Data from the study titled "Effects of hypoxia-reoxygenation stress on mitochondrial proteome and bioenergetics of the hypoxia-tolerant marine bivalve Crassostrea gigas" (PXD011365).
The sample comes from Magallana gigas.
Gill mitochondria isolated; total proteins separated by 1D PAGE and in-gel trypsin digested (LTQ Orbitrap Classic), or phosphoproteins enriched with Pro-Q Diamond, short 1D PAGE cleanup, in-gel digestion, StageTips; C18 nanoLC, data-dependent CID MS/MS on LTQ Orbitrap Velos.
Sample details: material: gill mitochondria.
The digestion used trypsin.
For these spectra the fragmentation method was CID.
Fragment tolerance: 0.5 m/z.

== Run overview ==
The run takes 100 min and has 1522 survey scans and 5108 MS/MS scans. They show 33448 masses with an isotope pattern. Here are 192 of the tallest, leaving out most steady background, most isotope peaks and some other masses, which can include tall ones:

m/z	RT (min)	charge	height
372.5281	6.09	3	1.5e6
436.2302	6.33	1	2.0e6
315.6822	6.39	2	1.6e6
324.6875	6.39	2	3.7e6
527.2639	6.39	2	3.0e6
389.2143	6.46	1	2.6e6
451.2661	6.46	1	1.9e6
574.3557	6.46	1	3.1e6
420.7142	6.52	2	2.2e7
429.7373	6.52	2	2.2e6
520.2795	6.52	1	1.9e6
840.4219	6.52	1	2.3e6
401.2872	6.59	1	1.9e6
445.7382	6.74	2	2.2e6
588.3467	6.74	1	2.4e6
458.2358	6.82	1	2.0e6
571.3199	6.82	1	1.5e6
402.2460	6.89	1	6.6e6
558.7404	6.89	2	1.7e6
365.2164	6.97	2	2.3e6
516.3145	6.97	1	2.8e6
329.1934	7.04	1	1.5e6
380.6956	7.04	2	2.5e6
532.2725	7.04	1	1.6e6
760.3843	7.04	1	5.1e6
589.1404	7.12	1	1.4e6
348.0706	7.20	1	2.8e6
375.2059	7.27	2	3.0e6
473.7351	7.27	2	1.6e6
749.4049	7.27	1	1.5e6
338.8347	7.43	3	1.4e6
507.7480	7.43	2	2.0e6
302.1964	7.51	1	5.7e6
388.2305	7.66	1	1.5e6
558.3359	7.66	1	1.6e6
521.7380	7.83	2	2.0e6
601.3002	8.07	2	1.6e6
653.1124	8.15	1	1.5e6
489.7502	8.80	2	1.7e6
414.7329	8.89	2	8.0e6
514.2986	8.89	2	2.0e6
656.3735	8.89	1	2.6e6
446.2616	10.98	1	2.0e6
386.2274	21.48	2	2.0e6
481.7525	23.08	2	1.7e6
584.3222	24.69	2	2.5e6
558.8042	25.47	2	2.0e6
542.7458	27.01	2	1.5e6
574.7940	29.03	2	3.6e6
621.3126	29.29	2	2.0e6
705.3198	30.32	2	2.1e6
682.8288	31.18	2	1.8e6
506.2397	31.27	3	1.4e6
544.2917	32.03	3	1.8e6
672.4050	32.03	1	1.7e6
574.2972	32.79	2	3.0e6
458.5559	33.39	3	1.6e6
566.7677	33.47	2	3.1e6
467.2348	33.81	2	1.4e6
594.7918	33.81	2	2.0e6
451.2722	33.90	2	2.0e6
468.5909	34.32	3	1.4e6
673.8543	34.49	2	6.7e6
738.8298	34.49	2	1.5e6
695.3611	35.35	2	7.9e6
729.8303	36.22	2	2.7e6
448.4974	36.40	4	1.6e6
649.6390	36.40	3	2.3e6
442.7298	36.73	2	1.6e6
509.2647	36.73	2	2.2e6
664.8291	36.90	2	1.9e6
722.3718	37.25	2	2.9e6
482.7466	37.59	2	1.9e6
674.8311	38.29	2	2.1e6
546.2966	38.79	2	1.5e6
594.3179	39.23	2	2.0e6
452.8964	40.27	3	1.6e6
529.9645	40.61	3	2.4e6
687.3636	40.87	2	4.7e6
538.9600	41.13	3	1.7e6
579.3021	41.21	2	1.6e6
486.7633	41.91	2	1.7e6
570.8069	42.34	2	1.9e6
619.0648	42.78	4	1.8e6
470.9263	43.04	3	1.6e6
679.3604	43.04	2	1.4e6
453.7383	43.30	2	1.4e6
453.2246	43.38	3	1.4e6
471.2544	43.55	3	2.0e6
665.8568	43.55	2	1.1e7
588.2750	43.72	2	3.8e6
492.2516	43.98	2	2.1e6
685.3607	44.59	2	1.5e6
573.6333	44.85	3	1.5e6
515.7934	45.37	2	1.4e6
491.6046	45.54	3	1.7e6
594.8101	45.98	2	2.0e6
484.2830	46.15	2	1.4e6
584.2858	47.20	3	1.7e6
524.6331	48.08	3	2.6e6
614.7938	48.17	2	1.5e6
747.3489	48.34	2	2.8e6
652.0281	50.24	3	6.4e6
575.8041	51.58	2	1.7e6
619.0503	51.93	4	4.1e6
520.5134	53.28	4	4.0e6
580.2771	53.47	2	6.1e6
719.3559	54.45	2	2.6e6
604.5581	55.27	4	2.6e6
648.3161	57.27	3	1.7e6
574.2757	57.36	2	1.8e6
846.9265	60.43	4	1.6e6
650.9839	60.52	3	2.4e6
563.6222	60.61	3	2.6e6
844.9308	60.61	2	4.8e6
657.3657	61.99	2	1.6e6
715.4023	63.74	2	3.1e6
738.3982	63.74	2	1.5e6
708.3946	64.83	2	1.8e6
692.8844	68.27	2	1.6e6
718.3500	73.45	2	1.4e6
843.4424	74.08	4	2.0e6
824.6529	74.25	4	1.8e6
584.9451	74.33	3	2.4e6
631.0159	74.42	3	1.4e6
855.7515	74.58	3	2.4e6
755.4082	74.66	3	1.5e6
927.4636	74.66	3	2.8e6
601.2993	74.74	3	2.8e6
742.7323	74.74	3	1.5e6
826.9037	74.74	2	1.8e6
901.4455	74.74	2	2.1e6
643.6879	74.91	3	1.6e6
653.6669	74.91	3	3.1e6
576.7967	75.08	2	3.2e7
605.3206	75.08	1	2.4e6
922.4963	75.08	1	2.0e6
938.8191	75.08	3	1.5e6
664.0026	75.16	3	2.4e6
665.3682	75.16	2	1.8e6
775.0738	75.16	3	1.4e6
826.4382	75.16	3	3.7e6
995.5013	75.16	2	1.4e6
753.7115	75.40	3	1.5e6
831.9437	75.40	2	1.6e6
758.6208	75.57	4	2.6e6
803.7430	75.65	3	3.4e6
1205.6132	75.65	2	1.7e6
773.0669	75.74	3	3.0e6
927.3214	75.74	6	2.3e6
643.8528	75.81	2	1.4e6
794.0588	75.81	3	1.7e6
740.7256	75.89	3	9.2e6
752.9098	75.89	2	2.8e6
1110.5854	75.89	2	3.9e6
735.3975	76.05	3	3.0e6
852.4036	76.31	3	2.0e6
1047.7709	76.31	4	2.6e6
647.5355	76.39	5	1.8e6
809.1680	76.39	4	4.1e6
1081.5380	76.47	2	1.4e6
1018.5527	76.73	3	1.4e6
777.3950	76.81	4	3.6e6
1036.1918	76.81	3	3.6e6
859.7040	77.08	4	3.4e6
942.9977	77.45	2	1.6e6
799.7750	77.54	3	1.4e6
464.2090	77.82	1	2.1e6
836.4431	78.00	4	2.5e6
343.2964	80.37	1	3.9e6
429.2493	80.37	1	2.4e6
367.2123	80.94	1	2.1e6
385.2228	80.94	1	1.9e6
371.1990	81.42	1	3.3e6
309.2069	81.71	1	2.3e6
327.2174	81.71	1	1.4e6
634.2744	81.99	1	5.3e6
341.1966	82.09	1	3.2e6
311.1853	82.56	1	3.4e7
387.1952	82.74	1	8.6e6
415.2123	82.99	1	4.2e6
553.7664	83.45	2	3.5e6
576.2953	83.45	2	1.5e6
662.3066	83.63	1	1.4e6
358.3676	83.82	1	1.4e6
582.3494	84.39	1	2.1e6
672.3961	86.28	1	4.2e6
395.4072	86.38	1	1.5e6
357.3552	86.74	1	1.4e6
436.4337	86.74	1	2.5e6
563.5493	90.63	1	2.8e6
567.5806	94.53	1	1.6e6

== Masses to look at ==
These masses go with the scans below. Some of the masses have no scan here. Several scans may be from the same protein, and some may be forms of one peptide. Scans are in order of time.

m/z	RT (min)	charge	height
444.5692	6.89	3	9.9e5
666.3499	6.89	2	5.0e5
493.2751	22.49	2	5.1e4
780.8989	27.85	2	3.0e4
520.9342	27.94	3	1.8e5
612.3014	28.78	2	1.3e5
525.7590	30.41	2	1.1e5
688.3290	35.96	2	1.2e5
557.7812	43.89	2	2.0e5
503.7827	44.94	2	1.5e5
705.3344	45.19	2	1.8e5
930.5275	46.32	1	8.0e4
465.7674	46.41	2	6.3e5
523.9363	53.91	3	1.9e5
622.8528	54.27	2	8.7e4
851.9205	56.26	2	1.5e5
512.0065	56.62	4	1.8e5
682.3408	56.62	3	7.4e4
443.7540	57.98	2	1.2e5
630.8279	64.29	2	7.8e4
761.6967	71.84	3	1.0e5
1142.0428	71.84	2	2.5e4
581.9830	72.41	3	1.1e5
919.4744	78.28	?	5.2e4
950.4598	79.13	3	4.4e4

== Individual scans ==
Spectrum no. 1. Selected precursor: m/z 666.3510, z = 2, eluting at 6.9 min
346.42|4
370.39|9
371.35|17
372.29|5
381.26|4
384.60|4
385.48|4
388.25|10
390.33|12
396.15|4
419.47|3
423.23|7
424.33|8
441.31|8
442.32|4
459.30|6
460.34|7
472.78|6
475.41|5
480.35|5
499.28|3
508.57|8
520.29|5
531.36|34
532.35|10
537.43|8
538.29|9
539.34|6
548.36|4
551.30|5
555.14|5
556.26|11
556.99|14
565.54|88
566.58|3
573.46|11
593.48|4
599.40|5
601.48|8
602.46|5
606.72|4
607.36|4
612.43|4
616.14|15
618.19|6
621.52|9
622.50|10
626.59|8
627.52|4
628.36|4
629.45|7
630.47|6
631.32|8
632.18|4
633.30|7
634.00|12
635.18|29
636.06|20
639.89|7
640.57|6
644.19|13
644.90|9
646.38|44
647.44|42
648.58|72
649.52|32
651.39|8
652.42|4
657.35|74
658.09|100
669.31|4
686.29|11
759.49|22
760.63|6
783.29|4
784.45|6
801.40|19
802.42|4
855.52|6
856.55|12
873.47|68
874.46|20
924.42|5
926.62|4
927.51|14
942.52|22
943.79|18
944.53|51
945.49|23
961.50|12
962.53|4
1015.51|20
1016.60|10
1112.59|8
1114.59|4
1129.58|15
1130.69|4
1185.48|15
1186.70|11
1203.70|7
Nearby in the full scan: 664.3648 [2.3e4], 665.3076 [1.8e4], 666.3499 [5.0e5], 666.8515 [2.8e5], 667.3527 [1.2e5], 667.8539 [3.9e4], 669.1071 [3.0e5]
Putative IDs:
* TTNAANIDANKAK: 0.99
Source protein: protein-tyrosine-phosphatase (A0A8W8J8L1, Magallana gigas)
Peaks accounted for:
565.54  y11++
657.35  parent-H2O++
873.47  y8
944.53  y9
646.38  y6
531.36  y5
945.49  y9 isotope
759.49  y7
1015.51  y10
874.46  y8 isotope
801.40  b8
1185.48  b12
616.14  y12++
1129.58  y11
927.51  y9-NH3
556.26  b6-NH3
686.29  b7
388.25  b4
532.35  y5 isotope
1016.60  y10 isotope
508.57  y10++
1112.59  y11-NH3
441.31  b5-H2O
460.34  y4
760.63  y7 isotope
784.45  b8-NH3
459.30  b5
472.78  y9++
802.42  b8 isotope
669.31  b7-NH3
1130.69  y11 isotope
1114.59  b11
783.29  b8-H2O

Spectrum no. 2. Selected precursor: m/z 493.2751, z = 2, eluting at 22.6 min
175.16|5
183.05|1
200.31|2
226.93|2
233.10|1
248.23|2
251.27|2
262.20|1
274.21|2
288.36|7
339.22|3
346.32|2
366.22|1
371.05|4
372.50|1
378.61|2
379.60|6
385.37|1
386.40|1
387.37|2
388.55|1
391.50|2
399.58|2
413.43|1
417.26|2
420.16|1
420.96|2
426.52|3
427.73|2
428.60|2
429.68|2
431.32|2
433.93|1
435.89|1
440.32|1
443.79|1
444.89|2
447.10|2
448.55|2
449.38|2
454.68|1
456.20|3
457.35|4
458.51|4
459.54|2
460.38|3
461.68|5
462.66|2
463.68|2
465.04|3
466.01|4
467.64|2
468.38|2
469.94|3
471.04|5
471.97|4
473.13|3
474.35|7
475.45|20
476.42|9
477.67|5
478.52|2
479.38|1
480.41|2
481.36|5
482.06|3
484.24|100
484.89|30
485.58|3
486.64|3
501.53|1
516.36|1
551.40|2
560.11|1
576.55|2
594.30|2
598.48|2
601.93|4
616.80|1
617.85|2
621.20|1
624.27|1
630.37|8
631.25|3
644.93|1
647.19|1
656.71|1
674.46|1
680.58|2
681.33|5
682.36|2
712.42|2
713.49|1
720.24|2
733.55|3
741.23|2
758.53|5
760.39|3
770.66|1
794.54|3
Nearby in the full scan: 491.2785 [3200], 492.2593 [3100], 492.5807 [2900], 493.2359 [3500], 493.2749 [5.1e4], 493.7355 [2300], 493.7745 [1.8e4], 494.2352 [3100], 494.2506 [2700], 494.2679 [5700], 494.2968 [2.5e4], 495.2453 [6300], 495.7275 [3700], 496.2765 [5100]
Putative IDs:
* QVQENVLR: 0.99
Source protein: Titin (CGI_10016808, K1R2G8, Magallana gigas)
Peaks accounted for:
484.24  parent-H2O++
630.37  y5
288.36  y2
758.53  y6
175.16  y1
681.33  b6-NH3
339.22  b3-NH3
631.25  y5 isotope
200.31  a2
682.36  b6-NH3 isotope

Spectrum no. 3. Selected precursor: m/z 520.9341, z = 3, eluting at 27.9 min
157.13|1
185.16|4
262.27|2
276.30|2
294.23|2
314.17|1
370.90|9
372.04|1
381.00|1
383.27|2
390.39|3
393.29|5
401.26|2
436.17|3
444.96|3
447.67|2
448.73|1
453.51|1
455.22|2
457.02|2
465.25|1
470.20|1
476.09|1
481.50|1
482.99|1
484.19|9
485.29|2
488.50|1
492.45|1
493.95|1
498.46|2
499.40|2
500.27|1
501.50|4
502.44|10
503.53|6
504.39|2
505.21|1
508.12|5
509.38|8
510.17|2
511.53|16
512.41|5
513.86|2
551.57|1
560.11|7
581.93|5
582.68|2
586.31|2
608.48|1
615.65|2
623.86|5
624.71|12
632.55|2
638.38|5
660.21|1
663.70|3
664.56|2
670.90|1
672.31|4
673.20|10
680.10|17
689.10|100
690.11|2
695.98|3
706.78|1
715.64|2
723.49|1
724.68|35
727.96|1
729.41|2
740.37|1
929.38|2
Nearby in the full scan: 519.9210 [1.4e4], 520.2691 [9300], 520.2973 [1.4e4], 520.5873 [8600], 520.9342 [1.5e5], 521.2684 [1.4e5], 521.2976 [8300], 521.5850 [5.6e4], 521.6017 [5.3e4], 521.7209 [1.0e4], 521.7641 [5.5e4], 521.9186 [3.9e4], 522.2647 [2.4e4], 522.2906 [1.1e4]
Putative IDs:
* IAEETEQKIEQSR: 0.99
Source protein: Dynein axonemal heavy chain 7 (CGI_10012096, K1QKQ9, Magallana gigas)
Peaks accounted for:
689.10  y11++
724.68  y12++
680.10  y11-H2O++
624.71  y10++
673.20  b6
502.44  y4-NH3
509.38  y8++
560.11  y9++
185.16  b2
390.39  y3
444.96  y7++
401.26  b7++

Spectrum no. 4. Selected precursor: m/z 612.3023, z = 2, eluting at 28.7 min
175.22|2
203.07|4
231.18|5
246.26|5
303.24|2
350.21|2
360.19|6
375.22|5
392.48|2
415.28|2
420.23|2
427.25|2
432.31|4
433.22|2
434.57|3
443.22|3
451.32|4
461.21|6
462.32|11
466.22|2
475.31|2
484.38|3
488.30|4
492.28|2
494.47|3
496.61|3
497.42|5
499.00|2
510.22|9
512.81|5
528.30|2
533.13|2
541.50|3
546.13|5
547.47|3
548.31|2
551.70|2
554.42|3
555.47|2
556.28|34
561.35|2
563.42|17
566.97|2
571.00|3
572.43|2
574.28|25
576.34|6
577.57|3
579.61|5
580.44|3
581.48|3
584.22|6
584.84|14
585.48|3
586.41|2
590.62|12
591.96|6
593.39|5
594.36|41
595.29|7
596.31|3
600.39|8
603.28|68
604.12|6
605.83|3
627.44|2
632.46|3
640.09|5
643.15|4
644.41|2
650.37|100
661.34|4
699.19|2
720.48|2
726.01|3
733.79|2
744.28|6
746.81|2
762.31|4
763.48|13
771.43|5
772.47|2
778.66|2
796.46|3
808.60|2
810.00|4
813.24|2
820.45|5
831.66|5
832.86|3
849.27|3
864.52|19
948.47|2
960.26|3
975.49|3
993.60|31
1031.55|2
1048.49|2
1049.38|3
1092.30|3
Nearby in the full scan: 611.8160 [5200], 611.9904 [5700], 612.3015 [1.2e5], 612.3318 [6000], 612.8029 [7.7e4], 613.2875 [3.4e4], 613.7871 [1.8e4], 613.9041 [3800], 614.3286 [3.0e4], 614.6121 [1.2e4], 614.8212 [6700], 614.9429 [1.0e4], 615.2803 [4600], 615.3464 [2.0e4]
Putative IDs:
* MVETISTSEAR: 0.99
Source protein: Dynein axonemal heavy chain 7 (CGI_10012096, K1QKQ9, Magallana gigas)
Peaks accounted for:
650.37  y6
603.28  parent-H2O++
556.28  b5-H2O
993.60  y9
574.28  b5
864.52  y8
563.42  y5
763.48  y7
462.32  y4
461.21  b4
360.19  b3
231.18  b2
246.26  y2
375.22  y3
661.34  b6
443.22  b4-H2O
632.46  y6-H2O
175.22  y1
1031.55  b10-H2O

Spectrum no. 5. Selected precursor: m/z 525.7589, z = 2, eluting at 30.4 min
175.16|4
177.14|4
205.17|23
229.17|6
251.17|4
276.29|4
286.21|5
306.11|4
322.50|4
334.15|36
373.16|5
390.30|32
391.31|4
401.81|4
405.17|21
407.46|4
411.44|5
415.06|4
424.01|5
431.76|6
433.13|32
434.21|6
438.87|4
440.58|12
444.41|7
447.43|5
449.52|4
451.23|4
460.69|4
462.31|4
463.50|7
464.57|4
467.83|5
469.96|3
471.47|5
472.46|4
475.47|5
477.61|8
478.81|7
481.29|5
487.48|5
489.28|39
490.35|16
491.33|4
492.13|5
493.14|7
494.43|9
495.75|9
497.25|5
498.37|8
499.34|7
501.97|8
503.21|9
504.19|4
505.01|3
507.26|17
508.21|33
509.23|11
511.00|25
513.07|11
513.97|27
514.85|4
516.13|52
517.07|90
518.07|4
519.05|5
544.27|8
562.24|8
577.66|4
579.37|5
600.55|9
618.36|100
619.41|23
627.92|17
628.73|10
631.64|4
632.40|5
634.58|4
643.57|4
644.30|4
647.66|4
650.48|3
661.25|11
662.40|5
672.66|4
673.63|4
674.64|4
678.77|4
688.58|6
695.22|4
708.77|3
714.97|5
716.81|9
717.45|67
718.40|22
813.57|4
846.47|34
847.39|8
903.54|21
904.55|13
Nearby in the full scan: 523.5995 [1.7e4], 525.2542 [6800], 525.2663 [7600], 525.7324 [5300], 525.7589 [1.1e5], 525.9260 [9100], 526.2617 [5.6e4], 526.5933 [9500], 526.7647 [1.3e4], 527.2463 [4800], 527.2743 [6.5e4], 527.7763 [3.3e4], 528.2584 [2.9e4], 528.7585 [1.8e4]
Putative IDs:
* FGEVEVNEK: 0.99
Source protein: Hydrocephalus-inducing-like protein (CGI_10023182, K1QL99, Magallana gigas)
Peaks accounted for:
618.36  y5
517.07  parent-H2O++
717.45  y6
489.28  y4
334.15  b3
846.47  y7
433.13  b4
390.30  y3
619.41  y5 isotope
205.17  b2
718.40  y6 isotope
903.54  y8
490.35  y4 isotope
661.25  b6
544.27  b5-H2O
562.24  b5
847.39  y7 isotope
434.21  b4 isotope
662.40  b6 isotope
391.31  y3 isotope
306.11  a3
276.29  y2
177.14  a2

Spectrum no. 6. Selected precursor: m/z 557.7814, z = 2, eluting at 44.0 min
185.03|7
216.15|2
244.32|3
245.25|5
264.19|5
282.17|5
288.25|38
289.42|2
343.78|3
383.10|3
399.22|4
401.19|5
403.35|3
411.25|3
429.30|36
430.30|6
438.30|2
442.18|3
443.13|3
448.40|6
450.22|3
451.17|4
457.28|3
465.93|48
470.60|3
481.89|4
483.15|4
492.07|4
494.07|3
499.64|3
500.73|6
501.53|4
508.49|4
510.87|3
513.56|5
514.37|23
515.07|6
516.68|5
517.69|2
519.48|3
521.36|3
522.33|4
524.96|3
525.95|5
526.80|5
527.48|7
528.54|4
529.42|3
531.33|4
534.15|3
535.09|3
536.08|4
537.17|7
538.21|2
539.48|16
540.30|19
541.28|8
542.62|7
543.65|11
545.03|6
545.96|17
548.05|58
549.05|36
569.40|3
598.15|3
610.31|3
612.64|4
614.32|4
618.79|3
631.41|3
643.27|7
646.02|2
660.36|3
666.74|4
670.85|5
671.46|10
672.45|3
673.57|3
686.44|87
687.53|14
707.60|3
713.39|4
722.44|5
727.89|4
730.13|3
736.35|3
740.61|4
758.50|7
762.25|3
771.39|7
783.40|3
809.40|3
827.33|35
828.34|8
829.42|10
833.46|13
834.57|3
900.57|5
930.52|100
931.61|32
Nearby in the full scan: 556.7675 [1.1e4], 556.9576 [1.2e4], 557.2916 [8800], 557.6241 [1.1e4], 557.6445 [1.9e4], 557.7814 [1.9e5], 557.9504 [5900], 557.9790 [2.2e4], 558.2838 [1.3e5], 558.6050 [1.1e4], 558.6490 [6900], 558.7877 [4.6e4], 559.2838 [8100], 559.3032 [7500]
Putative IDs:
* SPPFPGEDLR: 0.99
Source protein: protein-tyrosine-phosphatase (A0A8W8J8L1, Magallana gigas)
Peaks accounted for:
930.52  y8
686.44  y6
465.93  y8++
288.25  y2
429.30  b4
827.33  b8
931.61  y8 isotope
514.37  y9++ or y4-H2O
687.53  y6 isotope
833.46  y7
828.34  b8 isotope
430.30  b4 isotope
264.19  b3-H2O
282.17  b3
809.40  b8-H2O
403.35  y3
411.25  b4-H2O
834.57  y7 isotope

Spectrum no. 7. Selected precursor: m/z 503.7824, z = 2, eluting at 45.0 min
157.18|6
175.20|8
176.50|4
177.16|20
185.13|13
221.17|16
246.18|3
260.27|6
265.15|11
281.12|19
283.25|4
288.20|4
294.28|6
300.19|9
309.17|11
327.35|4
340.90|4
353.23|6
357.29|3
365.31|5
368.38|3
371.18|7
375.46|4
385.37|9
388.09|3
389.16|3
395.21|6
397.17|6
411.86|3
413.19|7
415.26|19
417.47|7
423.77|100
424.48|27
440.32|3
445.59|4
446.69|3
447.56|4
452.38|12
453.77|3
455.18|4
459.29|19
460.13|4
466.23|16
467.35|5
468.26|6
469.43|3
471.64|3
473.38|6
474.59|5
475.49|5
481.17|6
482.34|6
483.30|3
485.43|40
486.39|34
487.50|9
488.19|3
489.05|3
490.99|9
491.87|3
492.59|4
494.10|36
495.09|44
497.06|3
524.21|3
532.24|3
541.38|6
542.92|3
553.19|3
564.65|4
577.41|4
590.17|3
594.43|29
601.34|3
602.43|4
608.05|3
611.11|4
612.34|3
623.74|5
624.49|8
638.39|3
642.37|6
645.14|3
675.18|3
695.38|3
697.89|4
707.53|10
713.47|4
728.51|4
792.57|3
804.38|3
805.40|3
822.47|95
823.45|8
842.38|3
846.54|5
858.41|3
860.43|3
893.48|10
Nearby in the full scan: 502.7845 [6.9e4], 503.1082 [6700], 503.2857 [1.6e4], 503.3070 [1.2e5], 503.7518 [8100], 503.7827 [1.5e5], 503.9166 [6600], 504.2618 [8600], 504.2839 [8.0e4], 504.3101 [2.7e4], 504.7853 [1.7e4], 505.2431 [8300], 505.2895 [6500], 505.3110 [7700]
Putative IDs:
* LADLQATFK: 0.99
Source protein: Dynein axonemal heavy chain 7 (CGI_10012096, K1QKQ9, Magallana gigas)
Peaks accounted for:
822.47  y7
495.09  parent-H2O++
594.43  y5
466.23  y4
185.13  b2
707.53  y6
893.48  y8
300.19  b3
823.45  y7 isotope
413.19  b4
294.28  y2
541.38  b5
157.18  a2
467.35  y4 isotope
713.47  b7
805.40  y7-NH3
695.38  b7-H2O
860.43  b8

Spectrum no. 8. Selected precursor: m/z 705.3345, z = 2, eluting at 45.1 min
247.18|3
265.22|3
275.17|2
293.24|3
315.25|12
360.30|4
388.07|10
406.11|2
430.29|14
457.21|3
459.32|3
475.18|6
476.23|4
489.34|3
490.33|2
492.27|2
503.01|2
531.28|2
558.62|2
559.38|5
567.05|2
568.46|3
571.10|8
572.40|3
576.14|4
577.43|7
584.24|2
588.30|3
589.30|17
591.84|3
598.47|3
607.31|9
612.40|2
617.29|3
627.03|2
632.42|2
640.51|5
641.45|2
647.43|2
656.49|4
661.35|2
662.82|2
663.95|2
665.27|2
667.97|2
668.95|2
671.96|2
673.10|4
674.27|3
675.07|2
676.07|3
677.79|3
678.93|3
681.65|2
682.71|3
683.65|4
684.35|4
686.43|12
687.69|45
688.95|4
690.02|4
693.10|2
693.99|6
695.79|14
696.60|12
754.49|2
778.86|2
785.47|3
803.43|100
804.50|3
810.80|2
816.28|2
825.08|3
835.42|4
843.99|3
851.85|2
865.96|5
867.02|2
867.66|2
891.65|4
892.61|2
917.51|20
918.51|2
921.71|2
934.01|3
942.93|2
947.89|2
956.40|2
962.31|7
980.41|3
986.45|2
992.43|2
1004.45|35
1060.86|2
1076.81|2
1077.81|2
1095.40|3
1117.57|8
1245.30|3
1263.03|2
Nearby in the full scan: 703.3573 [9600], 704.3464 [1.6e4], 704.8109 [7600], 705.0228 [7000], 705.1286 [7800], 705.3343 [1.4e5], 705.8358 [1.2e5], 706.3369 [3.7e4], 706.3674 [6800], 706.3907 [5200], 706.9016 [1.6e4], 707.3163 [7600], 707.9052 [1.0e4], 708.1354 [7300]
Putative IDs:
* EYISNPEFDPAK: 0.99
Source protein: Dynein axonemal heavy chain 7 (CGI_10012096, K1QKQ9, Magallana gigas)
Peaks accounted for:
803.43  y7
1004.45  y9
917.51  y8
589.30  b5-H2O
430.29  y4
315.25  y3
686.43  b6-H2O
607.31  b5
1117.57  y10
577.43  y5
475.18  b4-H2O
293.24  b2
804.50  y7 isotope
980.41  b8
785.47  y7-H2O
265.22  a2
275.17  b2-H2O
918.51  y8 isotope

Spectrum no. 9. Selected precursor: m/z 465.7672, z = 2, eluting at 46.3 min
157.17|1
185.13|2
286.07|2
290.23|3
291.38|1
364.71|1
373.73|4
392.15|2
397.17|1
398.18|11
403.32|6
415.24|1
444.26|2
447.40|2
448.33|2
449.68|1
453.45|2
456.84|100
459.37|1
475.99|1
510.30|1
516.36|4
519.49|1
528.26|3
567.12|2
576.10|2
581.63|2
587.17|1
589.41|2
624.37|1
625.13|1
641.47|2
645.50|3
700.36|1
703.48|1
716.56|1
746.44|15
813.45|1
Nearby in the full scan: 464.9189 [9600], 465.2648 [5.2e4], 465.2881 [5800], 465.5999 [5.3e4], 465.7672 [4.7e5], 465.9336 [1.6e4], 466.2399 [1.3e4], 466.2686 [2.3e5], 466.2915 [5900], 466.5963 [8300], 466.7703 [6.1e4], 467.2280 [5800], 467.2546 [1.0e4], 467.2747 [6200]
Putative IDs:
* ALTELIDR: 0.99
Source protein: protein-tyrosine-phosphatase (A0A8W8J8L1, Magallana gigas)
Peaks accounted for:
456.84  parent-H2O++
746.44  y6
398.18  b4-NH3
403.32  y3
373.73  y6++
516.36  y4
528.26  b5
645.50  y5
290.23  y2
185.13  b2

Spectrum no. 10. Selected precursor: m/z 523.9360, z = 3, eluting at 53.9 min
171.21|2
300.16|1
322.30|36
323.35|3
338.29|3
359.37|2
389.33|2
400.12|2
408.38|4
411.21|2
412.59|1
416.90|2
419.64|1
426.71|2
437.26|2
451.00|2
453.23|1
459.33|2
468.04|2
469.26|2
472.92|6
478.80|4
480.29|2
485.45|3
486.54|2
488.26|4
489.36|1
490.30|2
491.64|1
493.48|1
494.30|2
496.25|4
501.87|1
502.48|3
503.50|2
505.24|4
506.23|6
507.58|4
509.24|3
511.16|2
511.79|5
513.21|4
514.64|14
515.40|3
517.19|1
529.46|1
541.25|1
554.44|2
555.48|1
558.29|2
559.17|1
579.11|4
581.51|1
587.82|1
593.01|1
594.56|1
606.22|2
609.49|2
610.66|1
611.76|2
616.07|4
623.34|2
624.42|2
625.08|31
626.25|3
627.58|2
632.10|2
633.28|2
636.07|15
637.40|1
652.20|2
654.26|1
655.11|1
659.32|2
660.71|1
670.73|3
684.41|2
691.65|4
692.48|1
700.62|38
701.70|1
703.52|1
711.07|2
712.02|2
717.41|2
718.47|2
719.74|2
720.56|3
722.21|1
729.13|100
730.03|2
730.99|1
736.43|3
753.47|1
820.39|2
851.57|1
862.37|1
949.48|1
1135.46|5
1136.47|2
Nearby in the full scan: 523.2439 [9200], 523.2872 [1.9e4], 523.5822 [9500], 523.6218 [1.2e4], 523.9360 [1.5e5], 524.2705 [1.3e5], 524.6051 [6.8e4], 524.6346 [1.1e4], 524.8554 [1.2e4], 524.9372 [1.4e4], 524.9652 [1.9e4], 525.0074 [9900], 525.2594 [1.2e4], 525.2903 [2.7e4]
Putative IDs:
* IGENVIEYSKDFR: 0.99
Source protein: Dynein axonemal heavy chain 7 (CGI_10012096, K1QKQ9, Magallana gigas)
Peaks accounted for:
729.13  y12++
700.62  y11++
322.30  y2
625.08  b11++
636.07  y10++
472.92  y7++
496.25  b5-NH3
513.21  b5
579.11  y9++
408.38  y6++
494.30  b9-H2O++
652.20  y5

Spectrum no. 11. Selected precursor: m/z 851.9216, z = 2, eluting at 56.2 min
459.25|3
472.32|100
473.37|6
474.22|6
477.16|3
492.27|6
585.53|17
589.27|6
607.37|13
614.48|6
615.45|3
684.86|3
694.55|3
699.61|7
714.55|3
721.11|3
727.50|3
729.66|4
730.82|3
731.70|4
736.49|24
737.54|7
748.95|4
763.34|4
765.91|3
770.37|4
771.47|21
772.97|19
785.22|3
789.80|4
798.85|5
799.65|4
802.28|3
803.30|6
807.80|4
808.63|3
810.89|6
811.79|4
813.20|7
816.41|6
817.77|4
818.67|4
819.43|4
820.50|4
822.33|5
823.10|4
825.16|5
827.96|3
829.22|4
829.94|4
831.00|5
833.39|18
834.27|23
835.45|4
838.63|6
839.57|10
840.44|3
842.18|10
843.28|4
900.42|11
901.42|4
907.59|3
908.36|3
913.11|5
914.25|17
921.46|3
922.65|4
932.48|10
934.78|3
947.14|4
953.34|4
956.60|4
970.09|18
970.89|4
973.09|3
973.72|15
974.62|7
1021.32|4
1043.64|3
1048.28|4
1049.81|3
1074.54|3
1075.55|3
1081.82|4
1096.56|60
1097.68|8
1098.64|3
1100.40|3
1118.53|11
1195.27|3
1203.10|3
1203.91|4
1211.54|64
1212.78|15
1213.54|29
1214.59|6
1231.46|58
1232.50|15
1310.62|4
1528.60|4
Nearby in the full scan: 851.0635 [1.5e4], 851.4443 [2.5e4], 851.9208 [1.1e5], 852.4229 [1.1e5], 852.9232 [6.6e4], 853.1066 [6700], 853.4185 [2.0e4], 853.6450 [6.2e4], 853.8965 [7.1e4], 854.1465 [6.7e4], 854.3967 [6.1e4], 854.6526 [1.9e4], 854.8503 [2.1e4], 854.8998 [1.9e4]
Putative IDs:
* SAFSVDPVEGEIPAER: 0.99
Source protein: Hydrocephalus-inducing-like protein (CGI_10023182, K1QL99, Magallana gigas)
Peaks accounted for:
472.32  y4
1211.54  y11
1096.56  y10
1231.46  b12
1213.54  b12-H2O
771.47  y7
772.97  y14++
585.53  y5
1232.50  b12 isotope
607.37  b6
900.42  y8
1118.53  b11
932.48  b9
1097.68  y10 isotope
492.27  b5
474.22  b5-H2O
1214.59  b12-H2O isotope
473.37  y4 isotope
589.27  b6-H2O
901.42  y8 isotope
714.55  y6

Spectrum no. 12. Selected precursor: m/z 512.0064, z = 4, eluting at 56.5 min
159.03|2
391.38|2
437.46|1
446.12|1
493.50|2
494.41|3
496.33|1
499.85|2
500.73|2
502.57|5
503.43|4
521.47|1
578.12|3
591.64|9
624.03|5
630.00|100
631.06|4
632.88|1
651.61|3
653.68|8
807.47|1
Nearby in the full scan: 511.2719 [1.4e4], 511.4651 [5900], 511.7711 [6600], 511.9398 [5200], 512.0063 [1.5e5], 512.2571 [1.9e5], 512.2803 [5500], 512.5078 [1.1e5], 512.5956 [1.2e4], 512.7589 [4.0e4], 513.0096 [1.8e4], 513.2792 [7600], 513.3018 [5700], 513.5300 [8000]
Putative IDs:
* SADSNRLFLMEYDDIKK: 0.99
Source protein: protein-tyrosine-phosphatase (A0A8W8J8L1, Magallana gigas)
Peaks accounted for:
630.00  y15+++
591.64  y14+++
653.68  y16+++
502.57  b9++
651.61  y10++
578.12  y9++

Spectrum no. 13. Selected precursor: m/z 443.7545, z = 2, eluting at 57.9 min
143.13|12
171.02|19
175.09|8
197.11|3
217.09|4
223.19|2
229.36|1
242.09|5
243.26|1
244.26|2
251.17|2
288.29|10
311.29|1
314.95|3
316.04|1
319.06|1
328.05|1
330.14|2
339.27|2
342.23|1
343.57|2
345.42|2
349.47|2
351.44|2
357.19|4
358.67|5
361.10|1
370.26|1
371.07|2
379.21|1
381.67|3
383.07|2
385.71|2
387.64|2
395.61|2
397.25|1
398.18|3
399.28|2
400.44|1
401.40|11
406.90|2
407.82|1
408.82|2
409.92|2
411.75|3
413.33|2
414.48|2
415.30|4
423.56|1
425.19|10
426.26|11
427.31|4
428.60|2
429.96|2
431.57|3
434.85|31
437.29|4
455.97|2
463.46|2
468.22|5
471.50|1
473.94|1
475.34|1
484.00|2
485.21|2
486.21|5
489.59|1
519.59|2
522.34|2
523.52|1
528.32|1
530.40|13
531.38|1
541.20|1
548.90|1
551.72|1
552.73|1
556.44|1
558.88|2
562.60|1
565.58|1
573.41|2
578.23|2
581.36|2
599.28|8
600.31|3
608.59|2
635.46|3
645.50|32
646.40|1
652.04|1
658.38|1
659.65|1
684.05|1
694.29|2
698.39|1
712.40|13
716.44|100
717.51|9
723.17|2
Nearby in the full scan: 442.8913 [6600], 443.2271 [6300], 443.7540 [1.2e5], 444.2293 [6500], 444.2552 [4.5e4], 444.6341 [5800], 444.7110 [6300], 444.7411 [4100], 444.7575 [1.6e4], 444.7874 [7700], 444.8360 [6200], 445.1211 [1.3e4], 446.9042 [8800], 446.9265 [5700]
Putative IDs:
* GLADELLR: 0.99
Source protein: Dynein axonemal heavy chain 7 (CGI_10012096, K1QKQ9, Magallana gigas)
Peaks accounted for:
716.44  y6
645.50  y5
434.85  parent-H2O++
171.02  b2
530.40  y4
712.40  b7
143.13  a2
401.40  y3
288.29  y2
717.51  y6 isotope
175.09  y1
599.28  b6
242.09  b3
486.21  b5
358.67  y6++
468.22  b5-H2O
415.30  y7++
357.19  b4
600.31  b6 isotope
581.36  b6-H2O
646.40  y5 isotope
531.38  y4 isotope

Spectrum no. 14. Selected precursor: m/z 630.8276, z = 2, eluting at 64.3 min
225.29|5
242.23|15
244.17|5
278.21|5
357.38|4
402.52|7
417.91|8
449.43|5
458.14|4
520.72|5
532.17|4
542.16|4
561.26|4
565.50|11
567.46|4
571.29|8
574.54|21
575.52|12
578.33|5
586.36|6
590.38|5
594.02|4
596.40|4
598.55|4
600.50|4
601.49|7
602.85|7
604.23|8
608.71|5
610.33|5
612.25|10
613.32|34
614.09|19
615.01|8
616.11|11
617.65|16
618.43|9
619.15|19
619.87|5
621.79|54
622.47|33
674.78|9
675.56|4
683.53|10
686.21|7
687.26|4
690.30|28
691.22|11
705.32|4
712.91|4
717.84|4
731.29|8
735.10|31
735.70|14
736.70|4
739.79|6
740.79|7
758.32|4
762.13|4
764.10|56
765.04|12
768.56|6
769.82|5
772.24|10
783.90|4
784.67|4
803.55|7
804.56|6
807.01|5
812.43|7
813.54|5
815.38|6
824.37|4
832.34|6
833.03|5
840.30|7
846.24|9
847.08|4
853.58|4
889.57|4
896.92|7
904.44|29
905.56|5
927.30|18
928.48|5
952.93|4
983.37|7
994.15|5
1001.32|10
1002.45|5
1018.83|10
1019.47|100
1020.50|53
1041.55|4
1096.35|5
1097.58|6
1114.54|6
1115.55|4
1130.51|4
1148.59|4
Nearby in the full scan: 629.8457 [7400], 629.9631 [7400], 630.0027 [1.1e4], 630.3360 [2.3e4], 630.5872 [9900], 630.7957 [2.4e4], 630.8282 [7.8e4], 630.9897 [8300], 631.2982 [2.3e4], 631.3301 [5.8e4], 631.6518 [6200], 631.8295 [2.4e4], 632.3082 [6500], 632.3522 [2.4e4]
Putative IDs:
* IQDTIDEWLK: 0.99
Source protein: Dynein axonemal heavy chain 7 (CGI_10012096, K1QKQ9, Magallana gigas)
Peaks accounted for:
1019.47  y8
621.79  parent-H2O++
1020.50  y8 isotope
904.44  y7
690.30  y5
574.54  y9++
242.23  b2 or y2-H2O
565.50  y9-H2O++
691.22  y5 isotope
1001.32  b8
571.29  b5
686.21  b6
983.37  b8-H2O
1114.54  b9
815.38  b7
1097.58  b9-NH3
905.56  y7 isotope
1130.51  y9-NH3
1115.55  b9 isotope
458.14  b4
687.26  b6 isotope

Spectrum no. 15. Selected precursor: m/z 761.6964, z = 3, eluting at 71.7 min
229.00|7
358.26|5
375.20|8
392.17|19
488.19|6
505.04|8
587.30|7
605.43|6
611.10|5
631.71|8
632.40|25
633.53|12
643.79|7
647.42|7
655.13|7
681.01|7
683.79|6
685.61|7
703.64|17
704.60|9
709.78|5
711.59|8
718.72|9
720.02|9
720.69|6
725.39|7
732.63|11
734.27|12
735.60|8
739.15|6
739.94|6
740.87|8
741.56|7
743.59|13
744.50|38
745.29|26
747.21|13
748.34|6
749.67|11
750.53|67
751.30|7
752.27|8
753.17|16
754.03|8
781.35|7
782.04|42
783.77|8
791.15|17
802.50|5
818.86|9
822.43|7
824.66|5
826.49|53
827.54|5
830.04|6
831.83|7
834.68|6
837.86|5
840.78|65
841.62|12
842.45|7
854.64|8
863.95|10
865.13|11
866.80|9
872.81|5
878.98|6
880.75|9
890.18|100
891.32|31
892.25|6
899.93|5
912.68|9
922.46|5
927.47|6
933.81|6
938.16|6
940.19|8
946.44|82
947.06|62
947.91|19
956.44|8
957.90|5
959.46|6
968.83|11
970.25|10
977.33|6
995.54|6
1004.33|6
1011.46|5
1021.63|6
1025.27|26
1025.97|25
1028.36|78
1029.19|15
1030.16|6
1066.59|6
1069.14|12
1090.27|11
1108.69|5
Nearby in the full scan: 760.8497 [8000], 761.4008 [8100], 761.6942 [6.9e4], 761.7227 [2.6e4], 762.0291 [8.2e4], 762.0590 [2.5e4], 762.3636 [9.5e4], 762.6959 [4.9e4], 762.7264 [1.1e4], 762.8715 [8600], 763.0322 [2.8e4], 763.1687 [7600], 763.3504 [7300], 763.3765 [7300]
Putative IDs:
* GGSGGGAGGSSDDQLYTIAGDIISK: 0.90
Source protein: Dynein axonemal heavy chain 7 (CGI_10012096, K1QKQ9, Magallana gigas)
Peaks accounted for:
947.06  y19-H2O++
826.49  b19++
782.04  b18-H2O++
632.40  y6
1025.97  b23++
703.64  y7
791.15  b18++
1069.14  b24++
734.27  b17++
633.53  y6 isotope
1090.27  b14
968.83  b22++
912.68  b21++
704.60  y7 isotope
718.72  y13++

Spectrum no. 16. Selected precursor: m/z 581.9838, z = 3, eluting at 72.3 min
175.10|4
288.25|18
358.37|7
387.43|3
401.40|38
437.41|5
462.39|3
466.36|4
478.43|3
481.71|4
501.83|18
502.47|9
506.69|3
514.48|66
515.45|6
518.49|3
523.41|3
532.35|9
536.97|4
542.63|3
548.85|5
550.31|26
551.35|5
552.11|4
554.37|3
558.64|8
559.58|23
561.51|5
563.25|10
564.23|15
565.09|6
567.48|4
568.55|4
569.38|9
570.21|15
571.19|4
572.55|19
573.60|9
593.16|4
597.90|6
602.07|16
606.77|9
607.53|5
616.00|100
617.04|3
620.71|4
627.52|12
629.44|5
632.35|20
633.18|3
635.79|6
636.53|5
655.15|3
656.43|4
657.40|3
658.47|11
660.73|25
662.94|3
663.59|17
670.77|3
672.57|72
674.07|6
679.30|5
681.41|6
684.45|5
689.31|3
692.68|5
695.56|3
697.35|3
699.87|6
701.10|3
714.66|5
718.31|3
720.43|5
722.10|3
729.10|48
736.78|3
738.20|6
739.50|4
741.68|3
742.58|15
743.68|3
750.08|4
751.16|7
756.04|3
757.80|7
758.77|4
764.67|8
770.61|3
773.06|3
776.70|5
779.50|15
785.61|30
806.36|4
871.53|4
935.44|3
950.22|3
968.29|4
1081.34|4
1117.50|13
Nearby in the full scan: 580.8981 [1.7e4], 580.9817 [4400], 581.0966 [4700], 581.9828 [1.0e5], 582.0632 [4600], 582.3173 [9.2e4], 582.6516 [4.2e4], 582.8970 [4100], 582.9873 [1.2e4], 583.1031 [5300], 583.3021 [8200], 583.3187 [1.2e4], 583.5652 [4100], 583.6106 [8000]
Putative IDs:
* LRFPDEDEDILLLR: 0.99
Source protein: Dynein axonemal heavy chain 7 (CGI_10012096, K1QKQ9, Magallana gigas)
Peaks accounted for:
616.00  y10++ or b10++
672.57  b11++
514.48  y4
729.10  b12++
401.40  y3
785.61  b13++
550.31  b9-H2O++
559.58  b9++
501.83  b8++
288.25  y2
663.59  b11-H2O++
742.58  y6
1117.50  b9
627.52  y5
606.77  b10-H2O++ or y10-H2O++
558.64  y9++
515.45  y4 isotope
629.44  b5
871.53  y7
743.68  y6 isotope

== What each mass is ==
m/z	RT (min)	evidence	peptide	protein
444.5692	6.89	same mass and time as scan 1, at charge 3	TTNAANIDANKAK	protein-tyrosine-phosphatase (A0A8W8J8L1)
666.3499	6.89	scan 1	TTNAANIDANKAK	protein-tyrosine-phosphatase (A0A8W8J8L1)
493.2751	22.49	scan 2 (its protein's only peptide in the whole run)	QVQENVLR	Titin (K1R2G8) (rests on one peptide)
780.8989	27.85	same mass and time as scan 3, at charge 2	IAEETEQKIEQSR	Dynein axonemal heavy chain 7 (K1QKQ9)
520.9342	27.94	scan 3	IAEETEQKIEQSR	Dynein axonemal heavy chain 7 (K1QKQ9)
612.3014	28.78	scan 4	MVETISTSEAR	Dynein axonemal heavy chain 7 (K1QKQ9)
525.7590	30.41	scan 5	FGEVEVNEK	Hydrocephalus-inducing-like protein (K1QL99)
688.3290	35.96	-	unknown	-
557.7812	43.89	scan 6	SPPFPGEDLR	protein-tyrosine-phosphatase (A0A8W8J8L1)
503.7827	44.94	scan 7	LADLQATFK	Dynein axonemal heavy chain 7 (K1QKQ9)
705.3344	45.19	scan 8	EYISNPEFDPAK	Dynein axonemal heavy chain 7 (K1QKQ9)
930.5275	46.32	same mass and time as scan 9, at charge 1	ALTELIDR	protein-tyrosine-phosphatase (A0A8W8J8L1)
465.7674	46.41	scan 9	ALTELIDR	protein-tyrosine-phosphatase (A0A8W8J8L1)
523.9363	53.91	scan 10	IGENVIEYSKDFR	Dynein axonemal heavy chain 7 (K1QKQ9)
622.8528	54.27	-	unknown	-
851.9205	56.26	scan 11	SAFSVDPVEGEIPAER	Hydrocephalus-inducing-like protein (K1QL99)
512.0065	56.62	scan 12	SADSNRLFLMEYDDIKK	protein-tyrosine-phosphatase (A0A8W8J8L1)
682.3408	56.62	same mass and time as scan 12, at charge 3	SADSNRLFLMEYDDIKK	protein-tyrosine-phosphatase (A0A8W8J8L1)
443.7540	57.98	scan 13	GLADELLR	Dynein axonemal heavy chain 7 (K1QKQ9)
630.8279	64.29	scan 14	IQDTIDEWLK	Dynein axonemal heavy chain 7 (K1QKQ9)
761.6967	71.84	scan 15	GGSGGGAGGSSDDQLYTIAGDIISK	Dynein axonemal heavy chain 7 (K1QKQ9)
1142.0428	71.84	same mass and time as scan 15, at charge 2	GGSGGGAGGSSDDQLYTIAGDIISK	Dynein axonemal heavy chain 7 (K1QKQ9)
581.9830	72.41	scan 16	LRFPDEDEDILLLR	Dynein axonemal heavy chain 7 (K1QKQ9)
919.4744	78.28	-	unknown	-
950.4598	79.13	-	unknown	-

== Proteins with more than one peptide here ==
- Scans 1, 6, 9 and 12: 4 peptides of protein-tyrosine-phosphatase (A0A8W8J8L1, Magallana gigas). These scans cover residues 578-587, 838-854, 864-876 and 1112-1119 of its 1181 residues.
- Scans 3, 4, 7, 8, 10, 13, 14, 15 and 16: 9 peptides of Dynein axonemal heavy chain 7 (CGI_10012096, K1QKQ9, Magallana gigas). These scans cover residues 526-533, 974-983, 1128-1138, 1518-1531, 2760-2771, 2834-2842, 3055-3067, 3177-3189 and 3773-3797 of its 4063 residues.
- Scans 5 and 11: 2 peptides of Hydrocephalus-inducing-like protein (CGI_10023182, K1QL99, Magallana gigas). These scans cover residues 848-863 and 4348-4356 of its 5311 residues.